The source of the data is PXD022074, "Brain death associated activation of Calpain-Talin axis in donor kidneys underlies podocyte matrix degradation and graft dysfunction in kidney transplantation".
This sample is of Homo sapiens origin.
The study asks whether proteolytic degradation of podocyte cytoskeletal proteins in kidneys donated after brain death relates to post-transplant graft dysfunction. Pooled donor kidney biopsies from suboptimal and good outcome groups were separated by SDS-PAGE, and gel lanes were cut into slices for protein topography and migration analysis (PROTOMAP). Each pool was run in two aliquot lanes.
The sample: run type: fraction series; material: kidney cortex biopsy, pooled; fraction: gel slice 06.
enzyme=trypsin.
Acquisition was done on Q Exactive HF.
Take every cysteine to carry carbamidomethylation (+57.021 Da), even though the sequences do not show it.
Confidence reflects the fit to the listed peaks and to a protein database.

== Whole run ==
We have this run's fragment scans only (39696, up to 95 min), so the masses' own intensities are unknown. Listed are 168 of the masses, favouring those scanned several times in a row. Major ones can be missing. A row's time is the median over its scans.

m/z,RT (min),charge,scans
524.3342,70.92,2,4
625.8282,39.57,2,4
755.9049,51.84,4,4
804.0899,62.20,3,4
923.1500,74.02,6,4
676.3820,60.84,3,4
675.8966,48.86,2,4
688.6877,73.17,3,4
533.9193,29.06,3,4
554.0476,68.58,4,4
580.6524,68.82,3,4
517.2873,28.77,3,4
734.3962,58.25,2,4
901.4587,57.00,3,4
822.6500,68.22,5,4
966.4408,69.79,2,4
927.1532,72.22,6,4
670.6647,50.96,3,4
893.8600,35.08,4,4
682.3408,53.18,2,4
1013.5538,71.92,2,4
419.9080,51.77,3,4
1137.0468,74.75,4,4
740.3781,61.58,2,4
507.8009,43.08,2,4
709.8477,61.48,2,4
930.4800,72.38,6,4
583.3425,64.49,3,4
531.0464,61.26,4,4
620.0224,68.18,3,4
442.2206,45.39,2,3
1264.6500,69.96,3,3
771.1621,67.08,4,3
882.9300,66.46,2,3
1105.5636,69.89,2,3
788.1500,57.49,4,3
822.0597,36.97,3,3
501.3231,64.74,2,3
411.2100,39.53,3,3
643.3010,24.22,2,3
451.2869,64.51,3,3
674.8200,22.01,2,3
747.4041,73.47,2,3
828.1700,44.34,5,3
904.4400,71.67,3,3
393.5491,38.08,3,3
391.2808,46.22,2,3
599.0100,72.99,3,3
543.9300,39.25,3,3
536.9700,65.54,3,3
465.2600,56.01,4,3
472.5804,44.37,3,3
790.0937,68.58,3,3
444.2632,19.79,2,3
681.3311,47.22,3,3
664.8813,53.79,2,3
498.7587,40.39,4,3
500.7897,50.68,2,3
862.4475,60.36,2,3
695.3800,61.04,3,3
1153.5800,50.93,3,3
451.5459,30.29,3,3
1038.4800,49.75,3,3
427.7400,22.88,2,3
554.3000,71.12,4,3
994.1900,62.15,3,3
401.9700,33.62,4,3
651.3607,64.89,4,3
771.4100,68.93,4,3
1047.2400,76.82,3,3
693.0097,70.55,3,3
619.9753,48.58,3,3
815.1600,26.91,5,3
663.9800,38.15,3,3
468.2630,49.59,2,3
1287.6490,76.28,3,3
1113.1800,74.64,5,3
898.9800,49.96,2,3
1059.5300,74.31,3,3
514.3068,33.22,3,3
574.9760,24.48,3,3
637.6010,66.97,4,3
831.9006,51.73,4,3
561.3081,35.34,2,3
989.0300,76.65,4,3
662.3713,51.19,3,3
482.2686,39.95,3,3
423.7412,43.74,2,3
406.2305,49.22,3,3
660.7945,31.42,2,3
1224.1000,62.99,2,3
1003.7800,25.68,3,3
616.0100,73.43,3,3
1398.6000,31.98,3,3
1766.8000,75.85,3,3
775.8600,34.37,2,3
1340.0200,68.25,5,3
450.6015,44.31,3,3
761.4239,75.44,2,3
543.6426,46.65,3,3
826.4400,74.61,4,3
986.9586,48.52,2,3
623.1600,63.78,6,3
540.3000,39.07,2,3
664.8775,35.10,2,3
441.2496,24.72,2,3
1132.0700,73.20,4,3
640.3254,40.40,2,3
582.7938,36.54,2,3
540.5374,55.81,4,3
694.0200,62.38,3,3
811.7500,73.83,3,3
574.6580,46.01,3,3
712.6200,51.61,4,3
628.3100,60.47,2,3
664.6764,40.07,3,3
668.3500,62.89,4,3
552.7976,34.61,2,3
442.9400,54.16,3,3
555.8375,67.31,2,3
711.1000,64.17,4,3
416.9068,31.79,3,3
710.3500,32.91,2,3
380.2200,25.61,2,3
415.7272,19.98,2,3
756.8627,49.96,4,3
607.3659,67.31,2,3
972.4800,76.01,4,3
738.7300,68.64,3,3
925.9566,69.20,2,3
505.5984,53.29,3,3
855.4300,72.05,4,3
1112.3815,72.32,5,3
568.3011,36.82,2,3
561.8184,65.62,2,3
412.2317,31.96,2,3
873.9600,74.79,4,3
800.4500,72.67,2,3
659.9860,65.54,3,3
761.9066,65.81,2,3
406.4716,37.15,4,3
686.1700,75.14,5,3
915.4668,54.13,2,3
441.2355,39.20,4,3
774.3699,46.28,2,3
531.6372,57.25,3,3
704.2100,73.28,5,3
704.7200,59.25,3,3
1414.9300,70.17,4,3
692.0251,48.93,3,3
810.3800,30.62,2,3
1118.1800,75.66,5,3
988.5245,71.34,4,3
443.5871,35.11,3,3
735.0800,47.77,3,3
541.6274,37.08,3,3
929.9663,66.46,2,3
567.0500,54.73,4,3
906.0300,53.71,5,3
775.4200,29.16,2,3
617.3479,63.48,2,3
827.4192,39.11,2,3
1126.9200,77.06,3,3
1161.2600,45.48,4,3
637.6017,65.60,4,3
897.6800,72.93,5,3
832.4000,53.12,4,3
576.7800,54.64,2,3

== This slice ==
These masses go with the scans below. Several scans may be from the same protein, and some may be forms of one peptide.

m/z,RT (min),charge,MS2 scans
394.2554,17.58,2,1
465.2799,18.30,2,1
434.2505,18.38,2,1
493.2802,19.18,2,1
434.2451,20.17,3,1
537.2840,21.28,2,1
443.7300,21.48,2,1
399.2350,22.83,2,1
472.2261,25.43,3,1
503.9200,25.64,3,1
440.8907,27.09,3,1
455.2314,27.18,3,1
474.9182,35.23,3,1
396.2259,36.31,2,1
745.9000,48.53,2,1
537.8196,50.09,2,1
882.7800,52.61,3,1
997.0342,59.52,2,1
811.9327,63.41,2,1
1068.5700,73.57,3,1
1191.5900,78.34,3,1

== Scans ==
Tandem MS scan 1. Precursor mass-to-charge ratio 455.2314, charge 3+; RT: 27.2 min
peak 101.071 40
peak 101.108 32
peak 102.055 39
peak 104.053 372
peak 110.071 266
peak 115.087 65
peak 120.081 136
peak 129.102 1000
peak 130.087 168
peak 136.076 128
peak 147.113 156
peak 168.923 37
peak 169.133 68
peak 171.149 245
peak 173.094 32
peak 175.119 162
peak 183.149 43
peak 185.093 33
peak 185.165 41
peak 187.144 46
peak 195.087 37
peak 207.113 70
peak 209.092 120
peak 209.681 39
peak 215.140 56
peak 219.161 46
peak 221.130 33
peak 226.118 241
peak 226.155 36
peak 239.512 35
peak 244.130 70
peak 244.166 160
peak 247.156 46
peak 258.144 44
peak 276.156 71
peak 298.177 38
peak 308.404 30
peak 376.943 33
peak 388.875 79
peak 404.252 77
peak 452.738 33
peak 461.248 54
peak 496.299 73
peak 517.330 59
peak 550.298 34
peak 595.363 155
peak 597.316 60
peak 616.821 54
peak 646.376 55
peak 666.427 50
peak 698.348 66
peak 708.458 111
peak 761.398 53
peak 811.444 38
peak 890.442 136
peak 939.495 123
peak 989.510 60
Identified fragments: y1 (147.11); y2 (276.16); y3 (404.25); y4 (517.33); y5 (646.38); y6 (761.40); y7 (890.44); y8 (989.51); y10++ (616.82); y1-H2O (129.10); y1-NH3 (130.09); y2-H2O (258.14); y9-H2O++ (550.30); imm. K (101.11); imm. E (102.06); imm. M (104.05)
Possible sequences: {"MDKVEDELKEK": 0.99}
From: Structural maintenance of chromosomes protein 1A (SMC1A, Q14683)

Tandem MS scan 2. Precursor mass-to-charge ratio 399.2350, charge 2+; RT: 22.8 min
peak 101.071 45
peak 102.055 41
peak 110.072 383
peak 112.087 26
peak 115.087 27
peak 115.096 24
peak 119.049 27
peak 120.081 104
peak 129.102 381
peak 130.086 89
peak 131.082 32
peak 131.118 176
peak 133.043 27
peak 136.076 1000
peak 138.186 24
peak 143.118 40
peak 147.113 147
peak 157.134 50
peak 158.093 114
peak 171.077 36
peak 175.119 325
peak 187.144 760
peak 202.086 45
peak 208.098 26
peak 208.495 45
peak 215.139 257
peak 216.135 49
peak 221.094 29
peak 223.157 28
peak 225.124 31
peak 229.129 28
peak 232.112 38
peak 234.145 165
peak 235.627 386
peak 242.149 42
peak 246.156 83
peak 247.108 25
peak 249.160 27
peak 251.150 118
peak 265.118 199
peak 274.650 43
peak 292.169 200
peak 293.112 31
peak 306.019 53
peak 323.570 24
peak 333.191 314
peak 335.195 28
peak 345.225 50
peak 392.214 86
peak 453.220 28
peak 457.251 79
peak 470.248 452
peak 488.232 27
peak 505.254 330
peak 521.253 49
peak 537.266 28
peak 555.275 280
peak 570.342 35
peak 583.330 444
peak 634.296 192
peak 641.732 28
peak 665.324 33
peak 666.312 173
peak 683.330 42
Identified fragments: y1 (175.12); y3 (333.19); y4 (470.25); y4++ (235.63); y5 (583.33); y5++ (292.17); b2 (215.14); y1-NH3 (158.09); y4-NH3 (453.22); a2 (187.14); internal-LH-CO (223.16); internal-LH (251.15); imm. H (110.07); imm. R-NH3 (112.09)
Possible sequences: {"TLLHGTR": 0.85}
From: E3 ubiquitin-protein ligase BRE1A (RNF20, Q5VTR2)

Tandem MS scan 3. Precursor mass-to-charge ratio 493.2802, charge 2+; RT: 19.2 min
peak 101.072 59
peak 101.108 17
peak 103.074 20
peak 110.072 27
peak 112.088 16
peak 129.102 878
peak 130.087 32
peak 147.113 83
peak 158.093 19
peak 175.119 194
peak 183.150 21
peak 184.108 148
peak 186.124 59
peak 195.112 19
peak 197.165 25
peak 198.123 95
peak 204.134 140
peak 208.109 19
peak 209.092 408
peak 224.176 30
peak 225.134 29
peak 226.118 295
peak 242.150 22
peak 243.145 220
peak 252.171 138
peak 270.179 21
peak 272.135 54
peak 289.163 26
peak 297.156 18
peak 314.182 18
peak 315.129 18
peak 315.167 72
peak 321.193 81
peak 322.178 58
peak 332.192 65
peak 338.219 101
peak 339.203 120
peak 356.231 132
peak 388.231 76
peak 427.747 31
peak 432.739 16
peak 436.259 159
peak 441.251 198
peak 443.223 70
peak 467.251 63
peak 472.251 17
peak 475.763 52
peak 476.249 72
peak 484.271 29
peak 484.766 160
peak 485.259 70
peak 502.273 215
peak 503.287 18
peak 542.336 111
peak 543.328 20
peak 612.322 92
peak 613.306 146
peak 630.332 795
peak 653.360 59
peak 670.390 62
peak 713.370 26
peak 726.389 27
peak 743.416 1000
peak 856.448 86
Identified fragments: y1 (175.12); y2 (289.16); y3 (388.23); y4 (502.27); y5 (630.33); y6 (743.42); y7++ (436.26); b2 (243.15); b3 (356.23); y1-NH3 (158.09); y2-NH3 (272.14); y5-NH3 (613.31); y6-NH3 (726.39); y7-NH3++ (427.75); b2-H2O (225.13); b2-NH3 (226.12); b3-H2O (338.22); b3-NH3 (339.20); precursor-H2O++ (484.27); precursor-NH3++ (484.77); internal-LQ (242.15); imm. Q (101.07); imm. K (101.11); imm. R-NH3 (112.09)
Possible sequences: {"NKLQNVNR": 0.99}
From: DNA repair protein RAD50 (RAD50, Q92878)

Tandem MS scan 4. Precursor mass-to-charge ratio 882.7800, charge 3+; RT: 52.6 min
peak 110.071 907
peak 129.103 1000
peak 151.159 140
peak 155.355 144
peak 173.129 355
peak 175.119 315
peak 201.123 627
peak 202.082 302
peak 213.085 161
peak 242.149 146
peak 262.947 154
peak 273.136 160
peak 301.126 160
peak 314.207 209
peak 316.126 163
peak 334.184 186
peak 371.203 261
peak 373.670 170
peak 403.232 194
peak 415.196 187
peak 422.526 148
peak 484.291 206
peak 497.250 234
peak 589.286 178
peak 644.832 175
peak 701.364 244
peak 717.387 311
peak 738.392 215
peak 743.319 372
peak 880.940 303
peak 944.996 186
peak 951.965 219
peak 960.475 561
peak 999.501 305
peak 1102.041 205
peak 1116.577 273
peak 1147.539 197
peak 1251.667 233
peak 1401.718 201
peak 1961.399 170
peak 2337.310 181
Identified fragments: y1 (175.12); y3 (403.23); y5 (589.29); y6 (717.39); y8 (960.48); y11++ (644.83); y12 (1401.72); y12++ (701.36); y15++ (880.94); y16++ (945.00); y19++ (1116.58); b2 (202.08); b3 (316.13); b4 (415.20); b9-H2O (999.50); internal-ISL (314.21)
Possible sequences: {"NSNVETLKMEVISLQNEKADLDR": 0.90}
From: DNA repair protein RAD50 (RAD50, Q92878)

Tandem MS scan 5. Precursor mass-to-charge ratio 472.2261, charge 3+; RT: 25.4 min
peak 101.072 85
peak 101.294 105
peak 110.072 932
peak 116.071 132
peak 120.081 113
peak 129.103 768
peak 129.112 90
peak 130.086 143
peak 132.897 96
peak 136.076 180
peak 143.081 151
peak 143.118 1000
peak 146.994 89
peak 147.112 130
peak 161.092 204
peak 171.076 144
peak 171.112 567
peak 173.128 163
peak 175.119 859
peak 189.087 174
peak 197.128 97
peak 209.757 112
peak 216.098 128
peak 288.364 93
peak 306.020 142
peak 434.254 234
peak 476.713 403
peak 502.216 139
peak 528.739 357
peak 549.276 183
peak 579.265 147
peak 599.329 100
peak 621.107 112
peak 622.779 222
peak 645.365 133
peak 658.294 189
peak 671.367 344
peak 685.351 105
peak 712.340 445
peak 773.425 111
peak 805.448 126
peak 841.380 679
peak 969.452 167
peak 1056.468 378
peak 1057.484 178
Identified fragments: y1 (175.12); y3 (434.25); y4 (549.28); y5 (712.34); y6 (841.38); y7 (969.45); y8 (1056.47); y8++ (528.74); y9++ (579.27); y10++ (622.78); y11++ (658.29); b2 (171.11); y7-NH3++ (476.71); a2 (143.12); internal-ST-CO (161.09); internal-ST-H2O (171.08); internal-ST (189.09); internal-SQ (216.10); imm. Q (101.07); imm. R (129.11); imm. Y (136.08)
Possible sequences: {"VASTSQEYDKMR": 0.99}
From: Cyclin-G-associated kinase (GAK, O14976)

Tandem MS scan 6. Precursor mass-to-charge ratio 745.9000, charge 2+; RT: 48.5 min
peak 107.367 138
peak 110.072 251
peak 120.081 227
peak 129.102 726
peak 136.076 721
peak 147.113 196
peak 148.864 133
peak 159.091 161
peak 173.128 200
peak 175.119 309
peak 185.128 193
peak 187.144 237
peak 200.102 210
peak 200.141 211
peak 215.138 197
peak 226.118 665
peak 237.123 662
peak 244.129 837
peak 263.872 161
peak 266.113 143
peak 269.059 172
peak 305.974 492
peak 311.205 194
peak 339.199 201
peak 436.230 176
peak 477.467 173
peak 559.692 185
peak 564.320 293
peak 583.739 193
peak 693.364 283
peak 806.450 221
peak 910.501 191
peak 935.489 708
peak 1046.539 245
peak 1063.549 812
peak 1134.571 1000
Identified fragments: y1 (175.12); y3 (436.23); y4 (564.32); y5 (693.36); y6 (806.45); y7 (935.49); y8 (1063.55); b3 (244.13); b3-H2O (226.12); b4-H2O (339.20); internal-LA (185.13); internal-TL-CO (187.14); internal-AQ (200.10); internal-TL (215.14); imm. F (120.08)
Possible sequences: {"AATLAQELEKFNR": 0.99}
From: Structural maintenance of chromosomes protein 1A (SMC1A, Q14683)

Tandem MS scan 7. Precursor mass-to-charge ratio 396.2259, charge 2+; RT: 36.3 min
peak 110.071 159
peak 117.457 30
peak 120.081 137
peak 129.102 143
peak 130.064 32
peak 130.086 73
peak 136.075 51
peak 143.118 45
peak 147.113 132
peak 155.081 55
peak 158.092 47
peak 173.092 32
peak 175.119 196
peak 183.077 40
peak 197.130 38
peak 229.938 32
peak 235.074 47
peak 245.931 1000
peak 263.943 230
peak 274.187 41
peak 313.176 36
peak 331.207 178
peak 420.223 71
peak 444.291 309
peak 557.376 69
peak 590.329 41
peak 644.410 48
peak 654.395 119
Identified fragments: y1 (175.12); y2 (274.19); y3 (331.21); y4 (444.29); y5 (557.38); y6 (644.41); b2 (235.07); y1-NH3 (158.09)
Possible sequences: {"M(ox)SILGVR": 0.99}
From: DNA repair protein RAD50 (RAD50, Q92878)

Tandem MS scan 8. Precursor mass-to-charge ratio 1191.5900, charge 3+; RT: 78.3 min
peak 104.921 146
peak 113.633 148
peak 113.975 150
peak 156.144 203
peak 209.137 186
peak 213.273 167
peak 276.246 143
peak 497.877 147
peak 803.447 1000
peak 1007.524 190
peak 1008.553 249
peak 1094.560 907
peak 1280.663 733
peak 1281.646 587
Identified fragments: y7 (803.45); y9 (1007.52); y10 (1094.56); y12 (1280.66)
Possible sequences: {"VKLDFSCQENLLQDLSDDGISVSGFPLSSPFR via the M+2 peak": 0.50, "VKLDFSCQEN(deam)LLQDLSDDGISVSGFPLSSPFR via the M+1 peak": 0.05}
A deamidated peptide is hard to tell from a heavier isotope of the unmodified one.
From: Trafficking protein particle complex subunit 9 (TRAPPC9, Q96Q05), if the peptide is right

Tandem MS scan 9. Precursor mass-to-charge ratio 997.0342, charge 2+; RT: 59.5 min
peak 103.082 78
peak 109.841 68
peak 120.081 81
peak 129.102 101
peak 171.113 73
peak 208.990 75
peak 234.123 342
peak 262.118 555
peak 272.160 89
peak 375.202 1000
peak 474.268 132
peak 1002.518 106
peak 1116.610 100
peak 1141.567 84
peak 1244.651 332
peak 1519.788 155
Identified fragments: y10 (1116.61); y12 (1244.65); y14 (1519.79); b2 (262.12); b3 (375.20); b4 (474.27); y1-H2O (129.10); a2 (234.12); internal-AV (171.11); internal-SIA (272.16); imm. F (120.08)
Possible sequences: {"NFLVFQGAVESIAMKNPK": 0.90}
From: Structural maintenance of chromosomes protein 1A (SMC1A, Q14683)

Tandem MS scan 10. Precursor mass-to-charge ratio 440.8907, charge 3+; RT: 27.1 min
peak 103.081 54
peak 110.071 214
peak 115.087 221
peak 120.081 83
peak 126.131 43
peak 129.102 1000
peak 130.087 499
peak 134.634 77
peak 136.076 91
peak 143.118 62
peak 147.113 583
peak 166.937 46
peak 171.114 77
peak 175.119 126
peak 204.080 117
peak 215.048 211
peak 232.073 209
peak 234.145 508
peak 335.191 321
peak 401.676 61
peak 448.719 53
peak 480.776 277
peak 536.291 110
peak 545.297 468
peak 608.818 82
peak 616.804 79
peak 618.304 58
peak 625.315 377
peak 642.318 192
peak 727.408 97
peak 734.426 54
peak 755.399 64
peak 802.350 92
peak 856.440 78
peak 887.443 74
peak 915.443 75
Identified fragments: y1 (147.11); y2 (234.15); y3 (335.19); y8++ (480.78); y9++ (545.30); y10++ (625.32); b2 (232.07); y1-H2O (129.10); y1-NH3 (130.09); y9-H2O++ (536.29); y10-NH3++ (616.80); a2 (204.08)
Possible sequences: {"ACEIRDQITSK": 0.99}
From: DNA repair protein RAD50 (RAD50, Q92878)

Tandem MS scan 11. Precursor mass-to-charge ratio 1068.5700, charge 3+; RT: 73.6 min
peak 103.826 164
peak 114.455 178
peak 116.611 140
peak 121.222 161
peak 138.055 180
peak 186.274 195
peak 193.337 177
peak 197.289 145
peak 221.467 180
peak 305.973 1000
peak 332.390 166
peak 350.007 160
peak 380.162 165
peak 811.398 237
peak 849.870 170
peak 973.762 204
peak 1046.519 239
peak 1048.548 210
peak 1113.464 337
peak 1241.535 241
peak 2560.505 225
Identified fragments: y10 (1113.46); y11 (1241.54); y15++ (811.40); y19++ (1046.52)
Possible sequences: {"VSKETLNLLLPEIMPGLIQGYDNSESSVR via the M+1 peak": 0.55}
From: CLIP-associating protein 2 (CLASP2, O75122), if the peptide is right

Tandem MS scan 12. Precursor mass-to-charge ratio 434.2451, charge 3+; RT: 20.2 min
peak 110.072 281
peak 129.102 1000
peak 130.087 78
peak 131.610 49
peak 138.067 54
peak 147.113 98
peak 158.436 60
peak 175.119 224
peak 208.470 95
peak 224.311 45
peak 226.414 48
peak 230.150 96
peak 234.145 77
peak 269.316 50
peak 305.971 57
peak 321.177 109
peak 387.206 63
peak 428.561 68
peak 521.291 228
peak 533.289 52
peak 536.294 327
Identified fragments: y1 (147.11); y2 (234.15); y3 (321.18); y5 (521.29); y10++ (536.29); b2 (230.15); y1-H2O (129.10); y1-NH3 (130.09); imm. H (110.07)
Possible sequences: {"TKHGEKVSLSSK": 0.90}
From: DNA repair protein RAD50 (RAD50, Q92878)

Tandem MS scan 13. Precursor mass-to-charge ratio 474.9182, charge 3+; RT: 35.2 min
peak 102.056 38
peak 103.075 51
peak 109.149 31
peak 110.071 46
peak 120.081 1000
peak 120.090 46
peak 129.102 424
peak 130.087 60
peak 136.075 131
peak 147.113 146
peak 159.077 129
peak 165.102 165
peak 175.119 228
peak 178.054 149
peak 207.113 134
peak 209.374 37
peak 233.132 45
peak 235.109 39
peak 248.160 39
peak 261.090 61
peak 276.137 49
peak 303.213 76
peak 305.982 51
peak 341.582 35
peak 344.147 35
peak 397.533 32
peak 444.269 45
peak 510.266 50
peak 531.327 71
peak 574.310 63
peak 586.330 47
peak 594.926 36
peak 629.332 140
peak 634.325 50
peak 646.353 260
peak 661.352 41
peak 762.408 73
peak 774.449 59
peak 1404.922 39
Identified fragments: y1 (147.11); y2 (303.21); y4 (531.33); y5 (646.35); y6 (774.45); y7++ (444.27); y9++ (574.31); b2 (276.14); y1-H2O (129.10); y1-NH3 (130.09); y5-NH3 (629.33); internal-ME (261.09); internal-DVE (344.15); imm. E (102.06); imm. F (120.08)
Possible sequences: {"FQMELKDVERK": 0.99}
From: DNA repair protein RAD50 (RAD50, Q92878)

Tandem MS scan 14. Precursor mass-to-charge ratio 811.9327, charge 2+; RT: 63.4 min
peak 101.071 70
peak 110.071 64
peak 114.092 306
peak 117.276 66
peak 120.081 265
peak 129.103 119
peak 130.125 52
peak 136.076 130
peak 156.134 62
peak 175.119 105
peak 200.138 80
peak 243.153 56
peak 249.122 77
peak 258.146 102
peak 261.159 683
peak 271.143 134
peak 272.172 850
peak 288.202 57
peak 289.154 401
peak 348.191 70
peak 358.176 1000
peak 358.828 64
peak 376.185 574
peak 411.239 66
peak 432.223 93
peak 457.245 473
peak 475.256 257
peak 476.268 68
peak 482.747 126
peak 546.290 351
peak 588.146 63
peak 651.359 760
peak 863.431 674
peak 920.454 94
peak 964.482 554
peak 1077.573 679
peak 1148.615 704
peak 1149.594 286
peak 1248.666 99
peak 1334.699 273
Identified fragments: y1 (175.12); y2 (272.17); y5 (651.36); y7 (863.43); y7++ (432.22); y8 (964.48); y8++ (482.75); y9 (1077.57); y10 (1148.62); y12 (1334.70); b2 (289.15); b3 (376.19); b4 (475.26); b5 (546.29); b2-H2O (271.14); b3-H2O (358.18); b4-H2O (457.25); a1 (114.09); a2 (261.16); a3 (348.19); internal-SVA (258.15); imm. H (110.07); imm. F (120.08)
Possible sequences: {"(ac)-VFSVAITPDHLEPR": 0.90}
From: Collagen alpha-1(VI) chain (COL6A1, P12109)

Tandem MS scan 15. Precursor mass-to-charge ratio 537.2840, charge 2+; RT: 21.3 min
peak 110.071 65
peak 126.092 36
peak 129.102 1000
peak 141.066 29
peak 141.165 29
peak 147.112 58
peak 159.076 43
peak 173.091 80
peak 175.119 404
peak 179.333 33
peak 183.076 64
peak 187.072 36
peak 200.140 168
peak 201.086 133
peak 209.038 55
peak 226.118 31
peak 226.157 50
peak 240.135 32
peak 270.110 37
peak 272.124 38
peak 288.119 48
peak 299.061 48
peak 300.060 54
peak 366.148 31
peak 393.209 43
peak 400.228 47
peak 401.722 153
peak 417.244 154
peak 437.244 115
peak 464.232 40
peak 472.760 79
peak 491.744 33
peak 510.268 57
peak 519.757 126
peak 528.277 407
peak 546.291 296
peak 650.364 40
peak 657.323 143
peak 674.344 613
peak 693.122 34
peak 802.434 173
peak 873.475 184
Identified fragments: y1 (175.12); y3 (417.24); y4 (546.29); y5 (674.34); y6 (802.43); y6++ (401.72); y7 (873.48); y7++ (437.24); y8++ (472.76); b2 (201.09); b3 (272.12); b5 (528.28); b6 (657.32); y6-NH3++ (393.21); b2-H2O (183.08); b5-H2O (510.27); a2 (173.09); internal-AK (200.14)
Possible sequences: {"EAAKQELER": 0.99}
From: Intersectin-2 (ITSN2, Q9NZM3)

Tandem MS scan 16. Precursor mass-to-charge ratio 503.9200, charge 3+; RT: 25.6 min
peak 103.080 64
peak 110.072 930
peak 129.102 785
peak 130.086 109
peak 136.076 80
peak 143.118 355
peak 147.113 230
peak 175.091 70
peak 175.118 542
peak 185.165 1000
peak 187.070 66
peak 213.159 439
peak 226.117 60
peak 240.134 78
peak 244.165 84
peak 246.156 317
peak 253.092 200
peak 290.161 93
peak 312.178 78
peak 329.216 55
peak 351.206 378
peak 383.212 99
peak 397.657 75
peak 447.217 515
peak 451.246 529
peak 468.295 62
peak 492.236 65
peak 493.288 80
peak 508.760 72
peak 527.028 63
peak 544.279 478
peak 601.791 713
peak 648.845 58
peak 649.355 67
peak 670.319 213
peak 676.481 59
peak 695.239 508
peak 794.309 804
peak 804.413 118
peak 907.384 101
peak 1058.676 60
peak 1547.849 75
Identified fragments: y1 (175.12); y2 (246.16); y6++ (351.21); y8++ (451.25); y9++ (508.76); y10++ (544.28); y11++ (601.79); y12++ (670.32); y12+++ (447.22); b3-H2O (290.16); a2 (143.12); internal-DA (187.07); internal-HD (253.09); imm. H (110.07)
Possible sequences: {"GIHDADAEARVEAR": 0.99}
From: CLIP-associating protein 2 (CLASP2, O75122)

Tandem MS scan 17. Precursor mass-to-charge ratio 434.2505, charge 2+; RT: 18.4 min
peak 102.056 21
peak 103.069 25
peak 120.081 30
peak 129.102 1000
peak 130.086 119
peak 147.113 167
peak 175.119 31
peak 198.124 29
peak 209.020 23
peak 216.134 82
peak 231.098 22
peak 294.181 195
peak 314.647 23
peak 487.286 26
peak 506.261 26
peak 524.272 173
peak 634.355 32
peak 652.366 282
Identified fragments: y1 (147.11); y2 (294.18); y4 (524.27); y5 (652.37); b2 (216.13); y1-H2O (129.10); y1-NH3 (130.09); y4-H2O (506.26); y5-H2O (634.36); b2-H2O (198.12); internal-TE (231.10); internal-KKTE (487.29); imm. E (102.06); imm. F (120.08)
Possible sequences: {"SKKTEFK": 0.99}
From: DNA repair protein RAD50 (RAD50, Q92878)

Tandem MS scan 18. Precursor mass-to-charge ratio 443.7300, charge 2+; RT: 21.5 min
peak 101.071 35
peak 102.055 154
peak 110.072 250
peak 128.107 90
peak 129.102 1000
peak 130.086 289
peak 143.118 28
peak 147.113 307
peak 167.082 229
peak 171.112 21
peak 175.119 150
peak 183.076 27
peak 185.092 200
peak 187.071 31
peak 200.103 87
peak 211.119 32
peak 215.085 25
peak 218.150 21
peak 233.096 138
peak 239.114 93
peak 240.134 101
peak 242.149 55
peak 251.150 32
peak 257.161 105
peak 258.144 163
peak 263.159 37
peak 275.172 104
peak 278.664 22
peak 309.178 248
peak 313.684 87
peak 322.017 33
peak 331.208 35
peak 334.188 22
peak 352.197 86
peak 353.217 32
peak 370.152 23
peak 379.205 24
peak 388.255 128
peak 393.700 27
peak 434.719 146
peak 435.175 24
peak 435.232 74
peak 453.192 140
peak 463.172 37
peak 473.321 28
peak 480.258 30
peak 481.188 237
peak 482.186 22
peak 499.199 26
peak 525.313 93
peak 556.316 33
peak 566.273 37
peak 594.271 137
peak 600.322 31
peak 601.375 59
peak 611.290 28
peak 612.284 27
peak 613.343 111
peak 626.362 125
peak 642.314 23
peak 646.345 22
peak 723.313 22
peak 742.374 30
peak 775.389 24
Identified fragments: y1 (147.11); y2 (275.17); y3 (388.26); y4 (525.31); y4++ (263.16); y5 (626.36); y5++ (313.68); y6++ (379.21); b4 (499.20); b5 (612.28); y1-H2O (129.10); y1-NH3 (130.09); y2-H2O (257.16); y2-NH3 (258.14); b4-H2O (481.19); b5-H2O (594.27); b6-NH3 (723.31); a1 (102.06); a2 (233.10); precursor-H2O++ (434.72); internal-TH-CO (211.12); internal-TH (239.11); internal-LQ (242.15); internal-HL (251.15); internal-THL-H2O (334.19); internal-THL (352.20); internal-MTH (370.15); internal-THLQ (480.26); imm. Q (101.07); imm. H (110.07)
Possible sequences: {"EMTHLQK": 0.90}
From: Structural maintenance of chromosomes protein 1A (SMC1A, Q14683)

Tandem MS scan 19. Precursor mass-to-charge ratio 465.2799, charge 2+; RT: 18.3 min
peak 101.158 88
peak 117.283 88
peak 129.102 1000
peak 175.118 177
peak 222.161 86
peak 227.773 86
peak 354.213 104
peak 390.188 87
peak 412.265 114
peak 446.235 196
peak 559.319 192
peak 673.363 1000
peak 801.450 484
Identified fragments: y1 (175.12); y4 (446.24); y5 (559.32); y6 (673.36); y7 (801.45); b3-NH3 (354.21)
Possible sequences: {"KKNIAAER": 0.99}
From: Structural maintenance of chromosomes protein 1A (SMC1A, Q14683) (or a close relative)

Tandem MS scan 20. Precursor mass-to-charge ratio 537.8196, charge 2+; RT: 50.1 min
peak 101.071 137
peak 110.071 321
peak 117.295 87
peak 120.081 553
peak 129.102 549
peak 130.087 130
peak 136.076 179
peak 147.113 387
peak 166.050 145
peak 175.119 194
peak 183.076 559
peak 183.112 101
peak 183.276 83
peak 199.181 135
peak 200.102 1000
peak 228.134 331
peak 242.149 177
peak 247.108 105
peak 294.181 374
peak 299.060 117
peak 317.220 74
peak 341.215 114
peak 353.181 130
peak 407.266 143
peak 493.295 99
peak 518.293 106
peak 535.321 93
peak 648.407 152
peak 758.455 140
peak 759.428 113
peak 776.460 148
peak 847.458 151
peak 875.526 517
Identified fragments: y1 (147.11); y2 (294.18); y3 (407.27); y4 (535.32); y5 (648.41); y6 (776.46); y7 (875.53); b2 (200.10); y1-H2O (129.10); y1-NH3 (130.09); y4-NH3 (518.29); y6-NH3 (759.43); b2-NH3 (183.08); internal-QV (228.13); internal-QL (242.15); internal-VQL (341.22); imm. Q (101.07); imm. F (120.08)
Possible sequences: {"AQVQLQLFK": 0.99}
From: Structural maintenance of chromosomes protein 1A (SMC1A, Q14683)

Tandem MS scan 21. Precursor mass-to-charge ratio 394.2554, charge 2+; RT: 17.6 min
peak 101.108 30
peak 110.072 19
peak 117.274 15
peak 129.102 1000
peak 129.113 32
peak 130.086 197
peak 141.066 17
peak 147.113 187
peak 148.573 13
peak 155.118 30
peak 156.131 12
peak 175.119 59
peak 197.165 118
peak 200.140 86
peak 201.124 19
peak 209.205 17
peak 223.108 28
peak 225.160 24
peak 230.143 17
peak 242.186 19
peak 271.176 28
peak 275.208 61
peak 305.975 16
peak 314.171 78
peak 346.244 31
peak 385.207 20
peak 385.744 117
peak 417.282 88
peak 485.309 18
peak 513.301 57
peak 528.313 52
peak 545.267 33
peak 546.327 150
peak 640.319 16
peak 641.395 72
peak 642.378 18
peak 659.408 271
Identified fragments: y1 (147.11); y2 (275.21); y3 (346.24); y4 (417.28); y5 (546.33); y6 (659.41); b2 (242.19); b5 (513.30); b6 (641.40); y1-H2O (129.10); y1-NH3 (130.09); y5-H2O (528.31); y6-NH3 (642.38); b2-NH3 (225.16); a1 (101.11); a5 (485.31); precursor-NH3++ (385.74); internal-AK (200.14); internal-AAK (271.18); internal-LEA (314.17); internal-LEAA (385.21)
Possible sequences: {"KLEAAKK": 0.99}
From: Structural maintenance of chromosomes protein 1A (SMC1A, Q14683) (or a close relative)

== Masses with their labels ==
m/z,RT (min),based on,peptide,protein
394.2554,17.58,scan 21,KLEAAKK,SMC1A (or a close relative)
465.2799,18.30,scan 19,KKNIAAER,SMC1A (or a close relative)
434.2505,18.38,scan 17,SKKTEFK,RAD50
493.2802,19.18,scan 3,NKLQNVNR,RAD50
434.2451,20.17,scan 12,TKHGEKVSLSSK,RAD50
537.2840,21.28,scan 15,EAAKQELER,ITSN2
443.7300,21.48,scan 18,EMTHLQK,SMC1A
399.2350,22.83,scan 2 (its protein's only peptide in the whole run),TLLHGTR,RNF20 (rests on one peptide)
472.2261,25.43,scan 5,VASTSQEYDKMR,GAK
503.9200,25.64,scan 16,GIHDADAEARVEAR,CLASP2
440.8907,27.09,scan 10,ACEIRDQITSK,RAD50
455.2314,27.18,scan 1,MDKVEDELKEK,SMC1A
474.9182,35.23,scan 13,FQMELKDVERK,RAD50
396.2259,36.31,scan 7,M(ox)SILGVR,RAD50
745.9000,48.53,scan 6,AATLAQELEKFNR,SMC1A
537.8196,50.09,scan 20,AQVQLQLFK,SMC1A
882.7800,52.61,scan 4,NSNVETLKMEVISLQNEKADLDR,RAD50
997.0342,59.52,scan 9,NFLVFQGAVESIAMKNPK,SMC1A
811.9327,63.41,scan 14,(ac)-VFSVAITPDHLEPR,COL6A1
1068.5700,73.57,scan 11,VSKETLNLLLPEIMPGLIQGYDNSESSVR via the M+1 peak (uncertain),"CLASP2, if the peptide is right"
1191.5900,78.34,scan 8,VKLDFSCQENLLQDLSDDGISVSGFPLSSPFR via the M+2 peak (uncertain),"TRAPPC9, if the peptide is right"

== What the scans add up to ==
- Scans 1, 6, 9, 18, 19, 20 and 21: 7 peptides of Structural maintenance of chromosomes protein 1A (SMC1A, Q14683). These scans cover residues 132-149, 189-196, 219-227, 256-266, 311-317, 386-398 and 904-910 of its 1233 residues. 2 of the peptides could also come from a close relative.
- Scans 3, 4, 7, 10, 12, 13 and 17: 7 peptides of DNA repair protein RAD50 (RAD50, Q92878). These scans cover residues 7-13, 106-112, 121-132, 220-230, 494-516, 752-759 and 798-808 of its 1312 residues.